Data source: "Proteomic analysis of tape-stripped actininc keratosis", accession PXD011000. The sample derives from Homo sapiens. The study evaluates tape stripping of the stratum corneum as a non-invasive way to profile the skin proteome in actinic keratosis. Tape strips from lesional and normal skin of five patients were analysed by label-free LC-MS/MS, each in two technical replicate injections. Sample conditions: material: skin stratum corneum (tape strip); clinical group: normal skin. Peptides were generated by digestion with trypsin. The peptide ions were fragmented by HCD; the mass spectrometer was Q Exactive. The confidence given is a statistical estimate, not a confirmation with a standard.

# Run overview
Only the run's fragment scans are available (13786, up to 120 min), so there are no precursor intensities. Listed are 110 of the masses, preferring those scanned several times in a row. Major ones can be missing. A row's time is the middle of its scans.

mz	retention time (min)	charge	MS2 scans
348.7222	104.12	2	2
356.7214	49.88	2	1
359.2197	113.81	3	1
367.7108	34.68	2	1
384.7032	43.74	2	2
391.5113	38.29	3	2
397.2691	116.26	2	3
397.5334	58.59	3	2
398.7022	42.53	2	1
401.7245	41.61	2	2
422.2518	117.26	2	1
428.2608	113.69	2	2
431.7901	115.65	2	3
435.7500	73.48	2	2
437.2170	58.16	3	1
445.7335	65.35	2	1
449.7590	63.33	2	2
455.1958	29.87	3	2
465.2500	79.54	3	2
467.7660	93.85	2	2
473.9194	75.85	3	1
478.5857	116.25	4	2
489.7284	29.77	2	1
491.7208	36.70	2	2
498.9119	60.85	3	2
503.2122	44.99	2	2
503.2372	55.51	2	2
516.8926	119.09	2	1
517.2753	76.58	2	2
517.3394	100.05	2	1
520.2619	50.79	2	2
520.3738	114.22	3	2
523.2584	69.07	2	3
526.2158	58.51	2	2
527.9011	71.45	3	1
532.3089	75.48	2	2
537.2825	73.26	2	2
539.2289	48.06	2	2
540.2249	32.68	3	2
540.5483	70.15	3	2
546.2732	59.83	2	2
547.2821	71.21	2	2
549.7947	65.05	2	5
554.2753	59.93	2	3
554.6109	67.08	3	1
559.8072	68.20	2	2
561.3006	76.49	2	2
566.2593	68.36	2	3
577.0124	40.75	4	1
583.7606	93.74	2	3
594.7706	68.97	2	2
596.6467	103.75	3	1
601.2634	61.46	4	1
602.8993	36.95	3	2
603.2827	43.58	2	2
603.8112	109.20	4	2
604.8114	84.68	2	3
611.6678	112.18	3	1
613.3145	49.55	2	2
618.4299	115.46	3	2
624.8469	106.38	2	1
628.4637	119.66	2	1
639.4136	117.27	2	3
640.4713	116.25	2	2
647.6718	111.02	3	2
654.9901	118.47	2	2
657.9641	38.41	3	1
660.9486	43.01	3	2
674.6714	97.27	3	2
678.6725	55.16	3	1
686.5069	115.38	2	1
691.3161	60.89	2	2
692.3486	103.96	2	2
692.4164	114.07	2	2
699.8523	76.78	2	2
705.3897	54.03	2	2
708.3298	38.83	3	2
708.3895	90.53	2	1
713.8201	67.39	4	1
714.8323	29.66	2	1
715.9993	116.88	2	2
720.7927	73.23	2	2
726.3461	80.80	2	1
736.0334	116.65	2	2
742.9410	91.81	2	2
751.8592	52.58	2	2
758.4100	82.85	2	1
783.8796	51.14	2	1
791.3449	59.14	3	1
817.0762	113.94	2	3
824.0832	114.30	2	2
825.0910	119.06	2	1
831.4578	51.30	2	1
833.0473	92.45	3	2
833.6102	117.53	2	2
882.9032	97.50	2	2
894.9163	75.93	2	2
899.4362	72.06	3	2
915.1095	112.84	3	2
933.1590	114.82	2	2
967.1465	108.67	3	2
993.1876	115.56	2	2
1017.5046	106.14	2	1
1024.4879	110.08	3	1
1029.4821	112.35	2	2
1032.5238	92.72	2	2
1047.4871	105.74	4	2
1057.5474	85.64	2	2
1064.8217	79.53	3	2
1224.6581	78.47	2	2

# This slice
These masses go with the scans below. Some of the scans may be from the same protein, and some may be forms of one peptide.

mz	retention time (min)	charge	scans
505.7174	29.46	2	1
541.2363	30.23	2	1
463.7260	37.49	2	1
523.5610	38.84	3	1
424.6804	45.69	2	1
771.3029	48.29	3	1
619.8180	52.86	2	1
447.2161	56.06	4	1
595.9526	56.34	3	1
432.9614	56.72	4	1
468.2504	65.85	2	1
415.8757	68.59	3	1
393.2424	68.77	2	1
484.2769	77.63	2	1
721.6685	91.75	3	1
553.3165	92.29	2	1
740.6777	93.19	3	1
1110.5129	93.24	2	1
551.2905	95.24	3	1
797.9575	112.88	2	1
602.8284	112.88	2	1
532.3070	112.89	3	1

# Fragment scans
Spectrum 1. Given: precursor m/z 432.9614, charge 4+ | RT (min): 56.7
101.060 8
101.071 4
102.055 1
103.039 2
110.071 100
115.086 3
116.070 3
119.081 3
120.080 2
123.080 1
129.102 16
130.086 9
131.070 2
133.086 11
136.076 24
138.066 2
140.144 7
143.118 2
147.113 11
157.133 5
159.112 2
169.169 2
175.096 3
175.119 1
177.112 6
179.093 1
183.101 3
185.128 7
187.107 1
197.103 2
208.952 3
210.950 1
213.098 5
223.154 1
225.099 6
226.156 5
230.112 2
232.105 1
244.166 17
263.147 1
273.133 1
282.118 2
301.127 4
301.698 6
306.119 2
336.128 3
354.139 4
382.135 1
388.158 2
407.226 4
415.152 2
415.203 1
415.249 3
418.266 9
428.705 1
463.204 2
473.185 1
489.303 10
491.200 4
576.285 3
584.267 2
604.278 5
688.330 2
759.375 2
Best match: HSEHIHTQAGSHYPK [confident, 99%]
Source protein: Filaggrin-2 (FLG2, Q5D862)
Peak assignments:
147.113 y1
244.166 y2
407.226 y3
688.330 y6
759.375 y7
225.099 b2
354.139 b3
491.200 b4
604.278 b5
129.102 y1-H2O
130.086 y1-NH3
226.156 y2-H2O
336.128 b3-H2O
473.185 b4-H2O
584.267 b11-H2O(2+)
197.103 a2
463.204 a4
576.285 a5
428.705 prec-NH3(4+)
230.112 internal TQ
273.133 internal HY-CO
282.118 internal GSH
301.127 internal HY
388.158 internal SHY
101.071 imm(Q)
102.055 imm(E)
110.071 imm(H)
136.076 imm(Y)

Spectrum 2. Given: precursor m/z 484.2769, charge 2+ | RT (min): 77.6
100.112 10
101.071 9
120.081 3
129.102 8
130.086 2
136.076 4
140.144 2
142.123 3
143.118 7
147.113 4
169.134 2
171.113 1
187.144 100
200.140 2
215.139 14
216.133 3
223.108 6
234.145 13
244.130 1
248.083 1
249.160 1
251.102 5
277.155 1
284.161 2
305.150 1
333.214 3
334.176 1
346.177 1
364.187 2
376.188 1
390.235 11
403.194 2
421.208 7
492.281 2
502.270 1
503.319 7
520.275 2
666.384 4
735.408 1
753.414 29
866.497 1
Best match: TLSYIGVSK [confident, 99%]
Source protein: Serpin A12 (SERPINA12, Q8IW75)
Peak assignments:
147.113 y1
234.145 y2
333.214 y3
390.235 y4
503.319 y5
666.384 y6
753.414 y7
866.497 y8
215.139 b2
129.102 y1-H2O
130.086 y1-NH3
216.133 y2-H2O
735.408 y7-H2O
284.161 b3-H2O
187.144 a2
143.118 internal IG-CO
171.113 internal IG
223.108 internal SY-CO
244.130 internal GVS
249.160 internal YI-CO
251.102 internal SY
277.155 internal YI
334.176 internal YIG
346.177 internal LSY-H2O
364.187 internal LSY
421.208 internal SYIG
136.076 imm(Y)

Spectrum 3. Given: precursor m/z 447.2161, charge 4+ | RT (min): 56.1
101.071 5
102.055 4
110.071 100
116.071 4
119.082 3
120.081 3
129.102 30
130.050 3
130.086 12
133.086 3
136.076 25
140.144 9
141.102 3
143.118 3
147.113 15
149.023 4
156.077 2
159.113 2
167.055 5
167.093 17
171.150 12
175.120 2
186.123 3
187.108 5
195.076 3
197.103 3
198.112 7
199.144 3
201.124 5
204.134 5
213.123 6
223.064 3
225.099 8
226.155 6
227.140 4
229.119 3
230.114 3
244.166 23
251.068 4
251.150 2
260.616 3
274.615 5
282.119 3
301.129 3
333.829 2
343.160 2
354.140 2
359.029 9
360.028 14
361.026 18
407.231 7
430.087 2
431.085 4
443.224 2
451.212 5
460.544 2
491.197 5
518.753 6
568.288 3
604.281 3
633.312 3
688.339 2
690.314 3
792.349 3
Best match: no peptide assigned

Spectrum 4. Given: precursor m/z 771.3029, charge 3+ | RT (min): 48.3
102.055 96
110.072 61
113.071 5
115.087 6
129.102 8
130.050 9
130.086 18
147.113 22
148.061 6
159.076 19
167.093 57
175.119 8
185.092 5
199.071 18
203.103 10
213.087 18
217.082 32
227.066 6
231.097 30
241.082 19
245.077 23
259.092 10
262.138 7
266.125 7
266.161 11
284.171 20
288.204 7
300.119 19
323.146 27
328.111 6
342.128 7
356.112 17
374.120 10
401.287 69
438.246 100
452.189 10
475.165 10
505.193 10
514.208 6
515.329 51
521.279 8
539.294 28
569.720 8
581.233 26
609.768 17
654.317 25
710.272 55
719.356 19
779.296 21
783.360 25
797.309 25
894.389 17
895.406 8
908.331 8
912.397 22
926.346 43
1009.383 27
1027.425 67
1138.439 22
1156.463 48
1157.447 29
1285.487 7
Best match: [Carbamidomethyl]-HQEEESETEEDEEDTPGHK [unlikely, 20%]; else H[Carbamidomethyl]QEEESETEEDEEDTPGHK [unlikely, 15%]
Same sequence; the site is what is uncertain.
Source protein: Filaggrin-2 (FLG2, Q5D862), if the peptide is right
Peak assignments for the leading candidate:
147.113 y1
284.171 y2
438.246 y4
539.294 y5
654.317 y6
783.360 y7
912.397 y8
1027.425 y9
1156.463 y10
323.146 b2
452.189 b3
581.233 b4
710.272 b5
797.309 b6
926.346 b7
514.208 b8(2+)
1285.487 b10
129.102 y1-H2O
130.086 y1-NH3
266.161 y2-H2O
521.279 y5-H2O
894.389 y8-H2O
779.296 b6-H2O
908.331 b7-H2O
1009.383 b8-H2O
505.193 b8-H2O(2+)
1138.439 b9-H2O
569.720 b9-H2O(2+)
167.093 a1
199.071 internal ES-H2O
203.103 internal ET-CO
213.087 internal ET-H2O
217.082 internal ES
227.066 internal ED-H2O
231.097 internal ET
241.082 internal EE-H2O
245.077 internal ED
259.092 internal EE
374.120 internal EED
475.165 internal EEES
102.055 imm(E)
110.072 imm(H)

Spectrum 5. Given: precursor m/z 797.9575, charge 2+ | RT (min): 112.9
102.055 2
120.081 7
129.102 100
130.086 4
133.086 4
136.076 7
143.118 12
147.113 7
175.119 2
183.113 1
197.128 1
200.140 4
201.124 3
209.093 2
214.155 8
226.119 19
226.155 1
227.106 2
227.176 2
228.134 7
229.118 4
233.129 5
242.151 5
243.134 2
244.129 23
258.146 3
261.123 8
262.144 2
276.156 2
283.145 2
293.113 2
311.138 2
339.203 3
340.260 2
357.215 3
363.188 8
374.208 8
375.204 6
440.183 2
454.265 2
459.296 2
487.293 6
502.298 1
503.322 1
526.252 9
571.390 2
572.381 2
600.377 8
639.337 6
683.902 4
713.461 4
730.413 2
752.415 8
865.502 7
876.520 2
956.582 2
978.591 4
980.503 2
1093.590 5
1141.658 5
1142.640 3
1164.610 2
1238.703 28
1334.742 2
Best match: IDKPYLLLIYSEK [confident, 99%]
Source protein: Serpin A12 (SERPINA12, Q8IW75)
Peak assignments:
147.113 y1
276.156 y2
363.188 y3
526.252 y4
639.337 y5
752.415 y6
865.502 y7
978.591 y8
1141.658 y9
1238.703 y10
683.902 y11(2+)
229.118 b2
357.215 b3
454.265 b4
730.413 b6
956.582 b8
129.102 y1-H2O
130.086 y1-NH3
258.146 y2-H2O
339.203 b3-H2O
201.124 a2
340.260 internal LLL
374.208 internal PYL
487.293 internal PYLL
503.322 internal YLLL
600.377 internal PYLLL
713.461 internal PYLLLI
102.055 imm(E)
136.076 imm(Y)

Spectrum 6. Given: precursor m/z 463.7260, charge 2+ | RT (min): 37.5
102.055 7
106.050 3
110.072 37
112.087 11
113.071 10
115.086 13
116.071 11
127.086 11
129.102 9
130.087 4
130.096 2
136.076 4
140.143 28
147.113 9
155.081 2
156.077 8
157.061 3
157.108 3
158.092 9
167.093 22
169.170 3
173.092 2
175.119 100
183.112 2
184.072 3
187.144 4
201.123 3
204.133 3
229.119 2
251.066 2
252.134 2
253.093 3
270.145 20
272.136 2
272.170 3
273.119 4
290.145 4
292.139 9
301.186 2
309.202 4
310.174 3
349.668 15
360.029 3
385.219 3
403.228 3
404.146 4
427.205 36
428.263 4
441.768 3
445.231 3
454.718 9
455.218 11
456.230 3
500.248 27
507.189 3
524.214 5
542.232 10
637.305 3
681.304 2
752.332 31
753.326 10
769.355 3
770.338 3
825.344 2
Best match: LDRDHDR [confident, 98%]
Source protein: Filaggrin-2 (FLG2, Q5D862)
Peak assignments:
175.119 y1
290.145 y2
427.205 y3
542.232 y4
349.668 y5(2+)
229.119 b2
385.219 b3
500.248 b4
637.305 b5
752.332 b6
157.108 y1-H2O
158.092 y1-NH3
272.136 y2-H2O
273.119 y2-NH3
681.304 y5-NH3
201.123 a2
454.718 prec-H2O(2+)
253.093 internal DH
110.072 imm(H)
112.087 imm(R-NH3)

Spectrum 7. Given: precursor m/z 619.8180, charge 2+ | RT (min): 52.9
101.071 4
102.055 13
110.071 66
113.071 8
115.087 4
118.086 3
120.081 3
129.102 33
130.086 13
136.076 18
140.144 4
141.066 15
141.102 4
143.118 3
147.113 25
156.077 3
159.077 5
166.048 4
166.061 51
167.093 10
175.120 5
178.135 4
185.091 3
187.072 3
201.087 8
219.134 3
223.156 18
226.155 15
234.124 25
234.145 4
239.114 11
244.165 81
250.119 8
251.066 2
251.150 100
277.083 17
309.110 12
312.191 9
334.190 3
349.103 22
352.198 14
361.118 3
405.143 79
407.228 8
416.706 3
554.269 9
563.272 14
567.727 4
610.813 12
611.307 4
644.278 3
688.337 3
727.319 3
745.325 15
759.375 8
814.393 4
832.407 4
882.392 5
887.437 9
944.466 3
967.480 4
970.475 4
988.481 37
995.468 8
Against scan 1, the neutral mass is about 490.20 Da lighter. Shared peaks include scan 1's y1, y2, y3, y6 and y7.
Best match: IHTQAGSHYPK [confident, 99%]
Source protein: Filaggrin-2 (FLG2, Q5D862)
Peak assignments:
147.113 y1
244.165 y2
407.228 y3
688.337 y6
759.375 y7
887.437 y8
988.481 y9
563.272 y10(2+)
251.150 b2
352.198 b3
832.407 b8
416.706 b8(2+)
995.468 b9
129.102 y1-H2O
130.086 y1-NH3
226.155 y2-H2O
970.475 y9-H2O
554.269 y10-H2O(2+)
334.190 b3-H2O
814.393 b8-H2O
223.156 a2
967.480 a9
610.813 prec-H2O(2+)
611.307 prec-NH3(2+)
239.114 internal HT
101.071 imm(Q)
110.071 imm(H)
136.076 imm(Y)

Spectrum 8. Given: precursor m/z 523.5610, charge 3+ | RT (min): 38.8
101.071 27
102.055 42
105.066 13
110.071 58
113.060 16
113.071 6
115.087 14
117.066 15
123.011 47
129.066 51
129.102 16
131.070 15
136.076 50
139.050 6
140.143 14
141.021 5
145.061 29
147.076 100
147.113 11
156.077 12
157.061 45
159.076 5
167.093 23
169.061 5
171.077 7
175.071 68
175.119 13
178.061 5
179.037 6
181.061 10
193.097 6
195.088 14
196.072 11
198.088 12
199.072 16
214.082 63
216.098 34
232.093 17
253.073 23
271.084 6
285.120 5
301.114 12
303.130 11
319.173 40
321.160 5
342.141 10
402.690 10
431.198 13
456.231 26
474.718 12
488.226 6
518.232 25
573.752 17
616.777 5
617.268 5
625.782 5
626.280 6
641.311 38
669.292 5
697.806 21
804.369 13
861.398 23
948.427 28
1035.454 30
Best match: SSGSSQSSGYGQHGSR [confident, 99%]
Source protein: Filaggrin-2 (FLG2, Q5D862)
Peak assignments:
175.119 y1
319.173 y3
456.231 y4
641.311 y6
321.160 y6(2+)
804.369 y7
402.690 y7(2+)
861.398 y8
431.198 y8(2+)
948.427 y9
474.718 y9(2+)
1035.454 y10
518.232 y10(2+)
625.782 y12(2+)
669.292 y13(2+)
697.806 y14(2+)
175.071 b2
232.093 b3
573.752 y11-NH3(2+)
616.777 y12-H2O(2+)
617.268 y12-NH3(2+)
157.061 b2-H2O
214.082 b3-H2O
301.114 b4-H2O
147.076 a2
117.066 internal SG-CO
145.061 internal SG
167.093 internal HG-CO
195.088 internal HG
198.088 internal SQ-H2O
216.098 internal SQ
285.120 internal SSQ-H2O
303.130 internal SSQ
101.071 imm(Q)
110.071 imm(H)
136.076 imm(Y)
626.280 y12(2+) isotope

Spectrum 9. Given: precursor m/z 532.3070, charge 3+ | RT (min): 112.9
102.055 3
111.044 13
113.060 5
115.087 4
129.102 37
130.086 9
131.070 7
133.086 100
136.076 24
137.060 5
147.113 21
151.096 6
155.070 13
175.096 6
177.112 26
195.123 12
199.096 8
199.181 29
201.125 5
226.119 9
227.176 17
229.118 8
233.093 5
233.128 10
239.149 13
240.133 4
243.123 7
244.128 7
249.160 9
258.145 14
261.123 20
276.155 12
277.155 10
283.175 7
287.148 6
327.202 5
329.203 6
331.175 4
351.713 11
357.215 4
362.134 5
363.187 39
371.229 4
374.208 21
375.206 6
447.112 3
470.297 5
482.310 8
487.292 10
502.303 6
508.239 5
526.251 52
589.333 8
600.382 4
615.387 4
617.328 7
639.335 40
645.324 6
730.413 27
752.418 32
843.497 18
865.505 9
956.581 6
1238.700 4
The same neutral mass as scan 5, in a different charge state and at about the same time. Shared peaks include that scan's y1, y2, y3, y4, y5, y6, y7 and y10.
Best match: IDKPYLLLIYSEK [confident, 99%]
Source protein: Serpin A12 (SERPINA12, Q8IW75)
Peak assignments:
147.113 y1
276.155 y2
363.187 y3
526.251 y4
639.335 y5
752.418 y6
865.505 y7
1238.700 y10
229.118 b2
357.215 b3
617.328 b5
730.413 b6
843.497 b7
956.581 b8
129.102 y1-H2O
130.086 y1-NH3
258.145 y2-H2O
508.239 y4-H2O
201.125 a2
589.333 a5
374.208 internal PYL
487.292 internal PYLL
502.303 internal KPYL
102.055 imm(E)
136.076 imm(Y)

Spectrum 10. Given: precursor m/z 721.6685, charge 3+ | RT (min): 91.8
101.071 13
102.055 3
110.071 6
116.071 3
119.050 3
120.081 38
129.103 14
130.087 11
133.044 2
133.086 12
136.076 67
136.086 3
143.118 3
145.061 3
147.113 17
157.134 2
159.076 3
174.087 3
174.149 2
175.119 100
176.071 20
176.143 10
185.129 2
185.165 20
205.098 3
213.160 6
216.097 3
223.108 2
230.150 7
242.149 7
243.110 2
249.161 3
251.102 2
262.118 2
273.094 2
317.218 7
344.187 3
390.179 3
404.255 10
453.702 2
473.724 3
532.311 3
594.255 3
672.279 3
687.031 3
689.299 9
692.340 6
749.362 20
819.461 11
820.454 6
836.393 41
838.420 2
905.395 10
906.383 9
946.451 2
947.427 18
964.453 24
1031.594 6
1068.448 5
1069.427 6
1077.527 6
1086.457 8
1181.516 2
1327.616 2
Best match: FGGQGNQFSYIQSGC[Carbamidomethyl]QSGIK [confident, 99%]
Source protein: Filaggrin-2 (FLG2, Q5D862)
Peak assignments:
147.113 y1
317.218 y3
404.255 y4
532.311 y5
692.340 y6
749.362 y7
836.393 y8
964.453 y9
1077.527 y10
205.098 b2
262.118 b3
390.179 b4
689.299 b7
1086.457 b10
1327.616 b12
129.103 y1-H2O
130.087 y1-NH3
946.451 y9-H2O
947.427 y9-NH3
473.724 y9-H2O(2+)
672.279 b7-NH3
905.395 b9-H2O
906.383 b9-NH3
1068.448 b10-H2O
1069.427 b10-NH3
145.061 internal SG
216.097 internal QS
223.108 internal SY-CO
242.149 internal IQ
243.110 internal NQ
251.102 internal SY
101.071 imm(Q)
120.081 imm(F)
133.044 imm(C(cam))
136.076 imm(Y)

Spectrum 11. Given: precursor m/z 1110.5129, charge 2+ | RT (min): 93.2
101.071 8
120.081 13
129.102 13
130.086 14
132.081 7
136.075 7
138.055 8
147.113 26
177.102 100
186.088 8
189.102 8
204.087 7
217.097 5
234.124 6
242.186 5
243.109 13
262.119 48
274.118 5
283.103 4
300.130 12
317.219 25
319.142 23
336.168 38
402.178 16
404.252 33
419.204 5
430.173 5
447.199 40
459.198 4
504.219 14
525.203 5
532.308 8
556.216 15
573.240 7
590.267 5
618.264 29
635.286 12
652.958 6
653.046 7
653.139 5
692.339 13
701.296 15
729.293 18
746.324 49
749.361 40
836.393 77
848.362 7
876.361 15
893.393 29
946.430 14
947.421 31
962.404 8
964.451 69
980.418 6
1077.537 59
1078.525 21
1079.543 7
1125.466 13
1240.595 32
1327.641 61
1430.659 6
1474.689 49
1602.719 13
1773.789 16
Relative to scan 10, the neutral mass is about 57.03 Da heavier. Shared peaks include scan 10's y3, y4, y5, y6, y7, y8, y9 and y10. Moved by the same mass: scan 10's b2 to 262.119, b3 to 319.142, b4 to 447.199, b7 to 746.324.
Best match: [Carbamidomethyl]-FGGQGNQFSYIQSGC[Carbamidomethyl]QSGIK [possible, 60%]
Source protein: Filaggrin-2 (FLG2, Q5D862), if the peptide is right
Peak assignments:
147.113 y1
317.219 y3
404.252 y4
532.308 y5
692.339 y6
749.361 y7
836.393 y8
964.451 y9
1077.537 y10
1240.595 y11
1327.641 y12
1474.689 y13
262.119 b2
319.142 b3
447.199 b4
504.219 b5
618.264 b6
746.324 b7
893.393 b8
980.418 b9
129.102 y1-H2O
130.086 y1-NH3
242.186 y2-H2O
947.421 y9-NH3
430.173 b4-NH3
729.293 b7-NH3
876.361 b8-NH3
962.404 b9-H2O
1125.466 b10-H2O
177.102 a1
234.124 a2
419.204 a4
590.267 a6
186.088 internal GQ
243.109 internal NQ
300.130 internal QGN
101.071 imm(Q)
120.081 imm(F)
136.075 imm(Y)

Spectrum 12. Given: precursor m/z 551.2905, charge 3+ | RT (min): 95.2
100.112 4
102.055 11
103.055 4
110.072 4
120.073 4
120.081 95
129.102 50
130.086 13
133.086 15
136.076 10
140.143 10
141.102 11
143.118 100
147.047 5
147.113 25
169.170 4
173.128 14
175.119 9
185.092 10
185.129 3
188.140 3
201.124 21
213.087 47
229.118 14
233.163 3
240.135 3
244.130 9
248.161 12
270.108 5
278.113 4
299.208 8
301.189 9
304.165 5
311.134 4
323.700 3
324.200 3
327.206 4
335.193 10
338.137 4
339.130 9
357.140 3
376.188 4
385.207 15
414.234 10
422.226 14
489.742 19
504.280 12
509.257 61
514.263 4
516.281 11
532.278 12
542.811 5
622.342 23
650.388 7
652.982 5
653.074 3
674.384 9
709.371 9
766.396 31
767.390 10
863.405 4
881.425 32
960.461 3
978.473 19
Best match: [Carbamidomethyl]-IKDLFPDGSISSSTK [likely, 70%]
Source protein: Serpin B13 (SERPINB13, Q9UIV8), if the peptide is right
Peak assignments:
147.113 y1
248.161 y2
335.193 y3
422.226 y4
509.257 y5
622.342 y6
709.371 y7
766.396 y8
881.425 y9
978.473 y10
489.742 y10(2+)
299.208 b2
414.234 b3
674.384 b5
129.102 y1-H2O
130.086 y1-NH3
863.405 y9-H2O
960.461 y10-H2O
141.102 b2-H2O(2+)
143.118 a1
173.128 internal SI-CO
185.092 internal PD-CO
201.124 internal SI
213.087 internal PD
229.118 internal DL
244.130 internal KD
270.108 internal PDG
357.140 internal PDGS
376.188 internal DLF
504.280 internal KDLF
120.081 imm(F)

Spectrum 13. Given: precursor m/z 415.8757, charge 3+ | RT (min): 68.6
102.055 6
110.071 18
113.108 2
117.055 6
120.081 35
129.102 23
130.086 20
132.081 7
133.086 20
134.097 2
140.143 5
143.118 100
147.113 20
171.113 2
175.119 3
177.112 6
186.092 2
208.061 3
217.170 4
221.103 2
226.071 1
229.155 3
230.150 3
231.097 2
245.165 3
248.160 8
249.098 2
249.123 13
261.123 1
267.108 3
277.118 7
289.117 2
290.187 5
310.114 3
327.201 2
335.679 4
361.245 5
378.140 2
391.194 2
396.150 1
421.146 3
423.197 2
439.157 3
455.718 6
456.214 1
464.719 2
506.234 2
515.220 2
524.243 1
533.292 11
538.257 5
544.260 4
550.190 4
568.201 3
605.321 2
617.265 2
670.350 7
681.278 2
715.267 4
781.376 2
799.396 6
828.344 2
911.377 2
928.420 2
Best match: [Carbamidomethyl]-IFEEHGDLTK [probable, 90%]
Source protein: Serpin A12 (SERPINA12, Q8IW75)
Peak assignments:
147.113 y1
248.160 y2
361.245 y3
533.292 y5
670.350 y6
335.679 y6(2+)
799.396 y7
464.719 y8(2+)
538.257 y9(2+)
171.113 b1
129.102 y1-H2O
130.086 y1-NH3
230.150 y2-H2O
781.376 y7-H2O
391.194 y7-H2O(2+)
455.718 y8-H2O(2+)
143.118 a1
290.187 a2
249.098 internal EH-H2O
249.123 internal FE-CO
267.108 internal EH
277.118 internal FE
310.114 internal HGD
378.140 internal EEH-H2O
396.150 internal EEH
423.197 internal HGDL
439.157 internal EHGD
102.055 imm(E)
110.071 imm(H)
120.081 imm(F)

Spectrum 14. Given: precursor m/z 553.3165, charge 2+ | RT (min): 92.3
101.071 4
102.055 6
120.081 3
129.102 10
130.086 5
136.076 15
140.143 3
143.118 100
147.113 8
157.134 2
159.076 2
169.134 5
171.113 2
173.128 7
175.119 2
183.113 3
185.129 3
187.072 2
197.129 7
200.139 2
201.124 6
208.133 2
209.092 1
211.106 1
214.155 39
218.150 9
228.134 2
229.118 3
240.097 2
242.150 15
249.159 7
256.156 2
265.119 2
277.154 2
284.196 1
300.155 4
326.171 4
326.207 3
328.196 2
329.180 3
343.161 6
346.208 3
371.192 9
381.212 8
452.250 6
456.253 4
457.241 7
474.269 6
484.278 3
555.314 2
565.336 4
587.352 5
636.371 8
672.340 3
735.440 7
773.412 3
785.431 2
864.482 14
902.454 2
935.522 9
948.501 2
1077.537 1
Best match: [Carbamidomethyl]-LAEVALAYAK [probable, 85%]
Source protein: Delta-aminolevulinic acid dehydratase (ALAD, P13716)
Peak assignments:
147.113 y1
218.150 y2
381.212 y3
452.250 y4
565.336 y5
636.371 y6
735.440 y7
864.482 y8
935.522 y9
171.113 b1
242.150 b2
371.192 b3
129.102 y1-H2O
130.086 y1-NH3
200.139 y2-H2O
201.124 y2-NH3
143.118 a1
214.155 a2
157.134 internal AL-CO
185.129 internal AL
211.106 internal EV-H2O
229.118 internal EV
284.196 internal VAL
300.155 internal AEV
102.055 imm(E)
136.076 imm(Y)

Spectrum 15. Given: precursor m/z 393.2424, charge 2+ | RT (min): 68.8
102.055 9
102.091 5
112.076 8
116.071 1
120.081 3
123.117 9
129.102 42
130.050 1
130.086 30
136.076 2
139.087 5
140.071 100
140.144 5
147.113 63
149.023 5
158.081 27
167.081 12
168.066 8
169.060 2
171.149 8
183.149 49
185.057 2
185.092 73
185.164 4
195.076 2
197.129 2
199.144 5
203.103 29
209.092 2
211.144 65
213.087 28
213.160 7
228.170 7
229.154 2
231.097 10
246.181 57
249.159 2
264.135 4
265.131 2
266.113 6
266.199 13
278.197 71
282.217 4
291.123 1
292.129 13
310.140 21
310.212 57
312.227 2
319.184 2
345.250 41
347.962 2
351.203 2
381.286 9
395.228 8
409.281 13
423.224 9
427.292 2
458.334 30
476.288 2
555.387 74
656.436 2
Best match: ETPLVVK [confident, 99%]
Source protein: Serpin A12 (SERPINA12, Q8IW75) (or a close relative)
Peak assignments:
147.113 y1
246.181 y2
345.250 y3
458.334 y4
555.387 y5
278.197 y5(2+)
656.436 y6
231.097 b2
129.102 y1-H2O
130.086 y1-NH3
228.170 y2-H2O
229.154 y2-NH3
213.087 b2-H2O
310.140 b3-H2O
423.224 b4-H2O
102.055 a1
203.103 a2
171.149 internal VV-CO
183.149 internal PL-CO
185.164 internal LV-CO
199.144 internal VV
211.144 internal PL
213.160 internal LV
310.212 internal PLV
312.227 internal LVV
409.281 internal PLVV

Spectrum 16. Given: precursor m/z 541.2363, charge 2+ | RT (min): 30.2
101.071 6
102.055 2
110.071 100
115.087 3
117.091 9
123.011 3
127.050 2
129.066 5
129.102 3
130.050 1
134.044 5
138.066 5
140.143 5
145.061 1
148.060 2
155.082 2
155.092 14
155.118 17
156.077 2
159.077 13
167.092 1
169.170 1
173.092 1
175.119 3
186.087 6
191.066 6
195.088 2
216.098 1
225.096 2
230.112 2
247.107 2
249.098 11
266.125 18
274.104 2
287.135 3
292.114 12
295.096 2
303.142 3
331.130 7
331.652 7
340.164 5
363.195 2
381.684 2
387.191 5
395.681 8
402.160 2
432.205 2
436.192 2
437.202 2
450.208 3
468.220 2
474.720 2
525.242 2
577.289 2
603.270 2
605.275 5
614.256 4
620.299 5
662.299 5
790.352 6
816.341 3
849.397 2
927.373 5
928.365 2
Best match: HQTTHGQTGD [confident, 99%]
Source protein: Filaggrin-2 (FLG2, Q5D862)
Peak assignments:
134.044 y1
191.066 y2
292.114 y3
614.256 y6
816.341 y8
266.125 b2
468.220 b4
605.275 b5
303.142 b5(2+)
662.299 b6
331.652 b6(2+)
790.352 b7
395.681 b7(2+)
474.720 b9(2+)
274.104 y3-H2O
402.160 y4-H2O
927.373 y9-NH3
249.098 b2-NH3
450.208 b4-H2O
437.202 b8-H2O(2+)
159.077 internal TG
167.092 internal HG-CO
186.087 internal GQ
195.088 internal HG
230.112 internal QT
287.135 internal GQT
101.071 imm(Q)
110.071 imm(H)

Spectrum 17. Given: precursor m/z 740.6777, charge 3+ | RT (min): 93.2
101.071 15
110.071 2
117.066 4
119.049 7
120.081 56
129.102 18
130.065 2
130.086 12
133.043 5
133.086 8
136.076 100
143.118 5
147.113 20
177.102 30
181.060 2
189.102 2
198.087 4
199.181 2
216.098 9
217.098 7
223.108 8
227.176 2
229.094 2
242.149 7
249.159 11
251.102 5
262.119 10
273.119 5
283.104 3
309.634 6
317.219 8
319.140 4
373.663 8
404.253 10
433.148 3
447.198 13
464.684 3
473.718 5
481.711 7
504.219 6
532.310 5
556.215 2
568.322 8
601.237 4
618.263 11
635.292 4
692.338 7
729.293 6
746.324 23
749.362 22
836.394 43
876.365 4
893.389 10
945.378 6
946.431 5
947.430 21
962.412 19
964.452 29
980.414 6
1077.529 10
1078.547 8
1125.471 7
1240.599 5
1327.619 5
Relative to scan 10, the neutral mass is about 57.03 Da heavier. Recurring here: scan 10's y3, y4, y5, y6, y7, y8, y9 and y10. Moved by the same mass: that scan's b2 to 262.119, b3 to 319.140, b4 to 447.198, b7 to 746.324.
Best match: [Carbamidomethyl]-FGGQGNQFSYIQSGC[Carbamidomethyl]QSGIK [possible, 60%]
Source protein: Filaggrin-2 (FLG2, Q5D862), if the peptide is right
Peak assignments:
147.113 y1
317.219 y3
404.253 y4
532.310 y5
692.338 y6
749.362 y7
836.394 y8
964.452 y9
1077.529 y10
1240.599 y11
262.119 b2
319.140 b3
447.198 b4
504.219 b5
618.263 b6
746.324 b7
893.389 b8
980.414 b9
129.102 y1-H2O
130.086 y1-NH3
947.430 y9-NH3
601.237 b6-NH3
729.293 b7-NH3
876.365 b8-NH3
962.412 b9-H2O
1125.471 b10-H2O
177.102 a1
198.087 internal QS-H2O
216.098 internal QS
223.108 internal SY-CO
242.149 internal IQ
251.102 internal SY
273.119 internal QSG
433.148 internal QSGC[Carbamidomethyl]
101.071 imm(Q)
120.081 imm(F)
133.043 imm(C(cam))
136.076 imm(Y)

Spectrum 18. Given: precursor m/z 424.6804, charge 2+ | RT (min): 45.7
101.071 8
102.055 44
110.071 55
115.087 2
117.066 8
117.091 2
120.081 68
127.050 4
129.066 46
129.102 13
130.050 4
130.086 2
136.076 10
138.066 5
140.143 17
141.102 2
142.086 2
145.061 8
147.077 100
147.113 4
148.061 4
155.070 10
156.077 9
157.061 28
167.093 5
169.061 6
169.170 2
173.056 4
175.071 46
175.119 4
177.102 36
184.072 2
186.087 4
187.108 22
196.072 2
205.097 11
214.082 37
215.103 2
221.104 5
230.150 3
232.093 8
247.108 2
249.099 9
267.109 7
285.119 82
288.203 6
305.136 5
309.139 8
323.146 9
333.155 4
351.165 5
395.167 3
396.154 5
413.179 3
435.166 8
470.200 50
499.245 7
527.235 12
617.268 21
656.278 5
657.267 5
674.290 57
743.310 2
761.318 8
Best match: SSGFGQHE [confident, 99%]
Source protein: Filaggrin-2 (FLG2, Q5D862)
Peak assignments:
148.061 y1
285.119 y2
413.179 y3
470.200 y4
617.268 y5
309.139 y5(2+)
674.290 y6
761.318 y7
175.071 b2
232.093 b3
130.050 y1-H2O
267.109 y2-H2O
395.167 y3-H2O
396.154 y3-NH3
656.278 y6-H2O
657.267 y6-NH3
743.310 y7-H2O
157.061 b2-H2O
214.082 b3-H2O
147.077 a2
117.066 internal SG-CO
127.050 internal SG-H2O
145.061 internal SG
177.102 internal GF-CO
186.087 internal GQ
205.097 internal GF
323.146 internal GQH
333.155 internal FGQ
101.071 imm(Q)
102.055 imm(E)
110.071 imm(H)
120.081 imm(F)

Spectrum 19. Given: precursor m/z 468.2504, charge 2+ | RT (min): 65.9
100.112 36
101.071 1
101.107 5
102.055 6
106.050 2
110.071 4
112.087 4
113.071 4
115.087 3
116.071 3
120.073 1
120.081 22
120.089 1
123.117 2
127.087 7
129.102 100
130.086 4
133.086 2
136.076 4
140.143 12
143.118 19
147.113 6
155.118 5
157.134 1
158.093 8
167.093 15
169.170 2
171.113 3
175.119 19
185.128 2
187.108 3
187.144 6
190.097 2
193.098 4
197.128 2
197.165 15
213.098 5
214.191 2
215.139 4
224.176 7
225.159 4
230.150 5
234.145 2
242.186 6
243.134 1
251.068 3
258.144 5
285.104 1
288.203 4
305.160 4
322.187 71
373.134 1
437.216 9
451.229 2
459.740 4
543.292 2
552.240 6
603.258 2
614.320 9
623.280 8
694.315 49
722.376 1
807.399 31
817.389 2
Best match: KLAADDFR [confident, 99%]
Source protein: Keratin, type I cuticular Ha1 (KRT31, Q15323) (or a close relative)
Peak assignments:
175.119 y1
322.187 y2
437.216 y3
552.240 y4
623.280 y5
694.315 y6
807.399 y7
242.186 b2
614.320 b6
158.093 y1-NH3
305.160 y2-NH3
224.176 b2-H2O
225.159 b2-NH3
101.107 a1
214.191 a2
459.740 prec-NH3(2+)
157.134 internal LA-CO
185.128 internal LA
373.134 internal AADD
112.087 imm(R-NH3)
120.081 imm(F)

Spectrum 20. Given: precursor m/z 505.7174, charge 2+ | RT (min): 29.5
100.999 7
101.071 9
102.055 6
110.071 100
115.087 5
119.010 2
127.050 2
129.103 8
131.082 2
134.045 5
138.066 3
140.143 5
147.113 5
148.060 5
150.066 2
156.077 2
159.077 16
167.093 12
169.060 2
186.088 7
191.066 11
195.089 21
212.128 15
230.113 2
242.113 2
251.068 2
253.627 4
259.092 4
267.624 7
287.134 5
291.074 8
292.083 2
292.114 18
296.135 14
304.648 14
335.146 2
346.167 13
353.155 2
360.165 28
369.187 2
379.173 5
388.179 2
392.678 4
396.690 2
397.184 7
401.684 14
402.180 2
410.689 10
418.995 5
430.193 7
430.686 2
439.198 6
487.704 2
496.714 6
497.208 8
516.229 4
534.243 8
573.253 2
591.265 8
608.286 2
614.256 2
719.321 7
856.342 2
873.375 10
Best match: HGTTHGQTGD [confident, 99%]
Source protein: Filaggrin-2 (FLG2, Q5D862)
Peak assignments:
134.045 y1
191.066 y2
292.114 y3
614.256 y6
873.375 y9
195.089 b2
296.135 b3
397.184 b4
534.243 b5
267.624 b5(2+)
591.265 b6
719.321 b7
360.165 b7(2+)
410.689 b8(2+)
439.198 b9(2+)
856.342 y9-NH3
379.173 b4-H2O
516.229 b5-H2O
573.253 b6-H2O
287.134 b6-H2O(2+)
401.684 b8-H2O(2+)
402.180 b8-NH3(2+)
430.193 b9-H2O(2+)
430.686 b9-NH3(2+)
167.093 a2
369.187 a4
496.714 prec-H2O(2+)
497.208 prec-NH3(2+)
131.082 internal GT-CO
159.077 internal GT
186.088 internal GQ
230.113 internal QT
101.071 imm(Q)
110.071 imm(H)

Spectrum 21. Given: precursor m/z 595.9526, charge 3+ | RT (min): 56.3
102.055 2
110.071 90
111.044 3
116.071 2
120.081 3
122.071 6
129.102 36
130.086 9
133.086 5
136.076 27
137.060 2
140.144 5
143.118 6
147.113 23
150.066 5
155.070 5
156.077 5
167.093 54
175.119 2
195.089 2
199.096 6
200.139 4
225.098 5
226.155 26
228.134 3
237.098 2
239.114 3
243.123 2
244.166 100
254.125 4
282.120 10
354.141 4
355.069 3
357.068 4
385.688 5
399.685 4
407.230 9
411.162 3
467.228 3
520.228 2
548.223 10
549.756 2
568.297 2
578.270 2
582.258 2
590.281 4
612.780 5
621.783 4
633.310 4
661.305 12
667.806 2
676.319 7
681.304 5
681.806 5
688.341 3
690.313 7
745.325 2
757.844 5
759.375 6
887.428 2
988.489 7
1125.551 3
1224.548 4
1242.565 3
Best match: H[Carbamidomethyl]SEHIHTQAGSHYPK [possible, 40%]; else [Carbamidomethyl]-HSEHIHTQAGSHYPK [unlikely, 35%]; else HSEH[Carbamidomethyl]IHTQAGSHYPK [unlikely, 10%]
Same sequence; the site is what is uncertain.
Source protein: Filaggrin-2 (FLG2, Q5D862)
Peak assignments for the leading candidate:
147.113 y1
244.166 y2
407.230 y3
688.341 y6
759.375 y7
887.428 y8
988.489 y9
1125.551 y10
282.120 b2
411.162 b3
548.223 b4
661.305 b5
399.685 b6(2+)
549.756 b9(2+)
578.270 b10(2+)
1242.565 b11
621.783 b11(2+)
690.313 b12(2+)
129.102 y1-H2O
130.086 y1-NH3
226.155 y2-H2O
1224.548 b11-H2O
612.780 b11-H2O(2+)
681.304 b12-H2O(2+)
681.806 b12-NH3(2+)
167.093 a1
254.125 a2
520.228 a4
633.310 a5
590.281 prec-NH3(3+)
225.098 internal SH
239.114 internal HT
354.141 internal SEH
467.228 internal SEHI
102.055 imm(E)
110.071 imm(H)
136.076 imm(Y)

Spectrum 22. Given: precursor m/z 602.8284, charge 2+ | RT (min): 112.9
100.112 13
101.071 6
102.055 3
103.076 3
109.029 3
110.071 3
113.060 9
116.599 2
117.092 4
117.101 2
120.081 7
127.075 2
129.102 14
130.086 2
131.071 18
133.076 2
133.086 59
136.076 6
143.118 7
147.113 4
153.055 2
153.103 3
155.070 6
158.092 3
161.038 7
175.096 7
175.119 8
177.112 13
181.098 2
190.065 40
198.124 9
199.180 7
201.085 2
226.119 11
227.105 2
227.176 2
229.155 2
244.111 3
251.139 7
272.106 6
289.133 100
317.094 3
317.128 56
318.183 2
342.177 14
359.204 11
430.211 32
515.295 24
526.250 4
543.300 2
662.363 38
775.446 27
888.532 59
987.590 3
Best match: [Carbamidomethyl]-C[Carbamidomethyl]VLIFGVPSR [likely, 65%]
Source protein: Delta-aminolevulinic acid dehydratase (ALAD, P13716), if the peptide is right
Peak assignments:
175.119 y1
359.204 y3
515.295 y5
662.363 y6
775.446 y7
888.532 y8
317.128 b2
430.211 b3
543.300 b4
158.092 y1-NH3
342.177 y3-NH3
190.065 a1
289.133 a2
199.180 internal LI-CO
227.176 internal LI
318.183 internal IFG
120.081 imm(F)

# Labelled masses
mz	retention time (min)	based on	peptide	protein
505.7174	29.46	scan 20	HGTTHGQTGD	FLG2
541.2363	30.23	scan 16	HQTTHGQTGD	FLG2
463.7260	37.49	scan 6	LDRDHDR	FLG2
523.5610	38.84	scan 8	SSGSSQSSGYGQHGSR	FLG2
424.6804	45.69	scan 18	SSGFGQHE	FLG2
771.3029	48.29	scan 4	[Carbamidomethyl]-HQEEESETEEDEEDTPGHK (only a guess)	FLG2, if the peptide is right
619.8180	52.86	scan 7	IHTQAGSHYPK	FLG2
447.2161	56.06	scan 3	unlabelled	-
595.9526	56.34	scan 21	H[Carbamidomethyl]SEHIHTQAGSHYPK (site uncertain)	FLG2
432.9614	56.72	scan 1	HSEHIHTQAGSHYPK	FLG2
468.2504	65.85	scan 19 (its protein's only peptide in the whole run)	KLAADDFR	KRT31 (or a close relative) (rests on one peptide)
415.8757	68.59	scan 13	[Carbamidomethyl]-IFEEHGDLTK	SERPINA12
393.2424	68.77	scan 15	ETPLVVK	SERPINA12 (or a close relative)
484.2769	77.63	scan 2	TLSYIGVSK	SERPINA12
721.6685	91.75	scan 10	FGGQGNQFSYIQSGC[Carbamidomethyl]QSGIK	FLG2
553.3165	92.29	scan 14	[Carbamidomethyl]-LAEVALAYAK	ALAD
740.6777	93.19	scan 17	[Carbamidomethyl]-FGGQGNQFSYIQSGC[Carbamidomethyl]QSGIK (uncertain)	FLG2, if the peptide is right
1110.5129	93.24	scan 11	[Carbamidomethyl]-FGGQGNQFSYIQSGC[Carbamidomethyl]QSGIK (uncertain)	FLG2, if the peptide is right
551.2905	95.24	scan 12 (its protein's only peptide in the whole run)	[Carbamidomethyl]-IKDLFPDGSISSSTK (uncertain)	SERPINB13, if the peptide is right (rests on one peptide)
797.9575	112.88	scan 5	IDKPYLLLIYSEK	SERPINA12
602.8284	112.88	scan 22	[Carbamidomethyl]-C[Carbamidomethyl]VLIFGVPSR (uncertain)	ALAD, if the peptide is right
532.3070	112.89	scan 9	IDKPYLLLIYSEK	SERPINA12

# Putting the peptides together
- Scans 1, 6, 7, 8, 10, 16, 18, 20 and 21: 8 peptides of Filaggrin-2 (FLG2, Q5D862). These scans cover residues 61-67, 303-322, 528-535, 622-637, 1288-1302, 1465-1474 and 1919-1928 of its 2391 residues. Scans 4, 11 and 17 may belong here too.
- Scans 2, 5, 9, 13 and 15: 4 peptides of Serpin A12 (SERPINA12, Q8IW75). These scans cover residues 322-340 and 379-398 of its 414 residues. 1 of the peptides could also come from a close relative.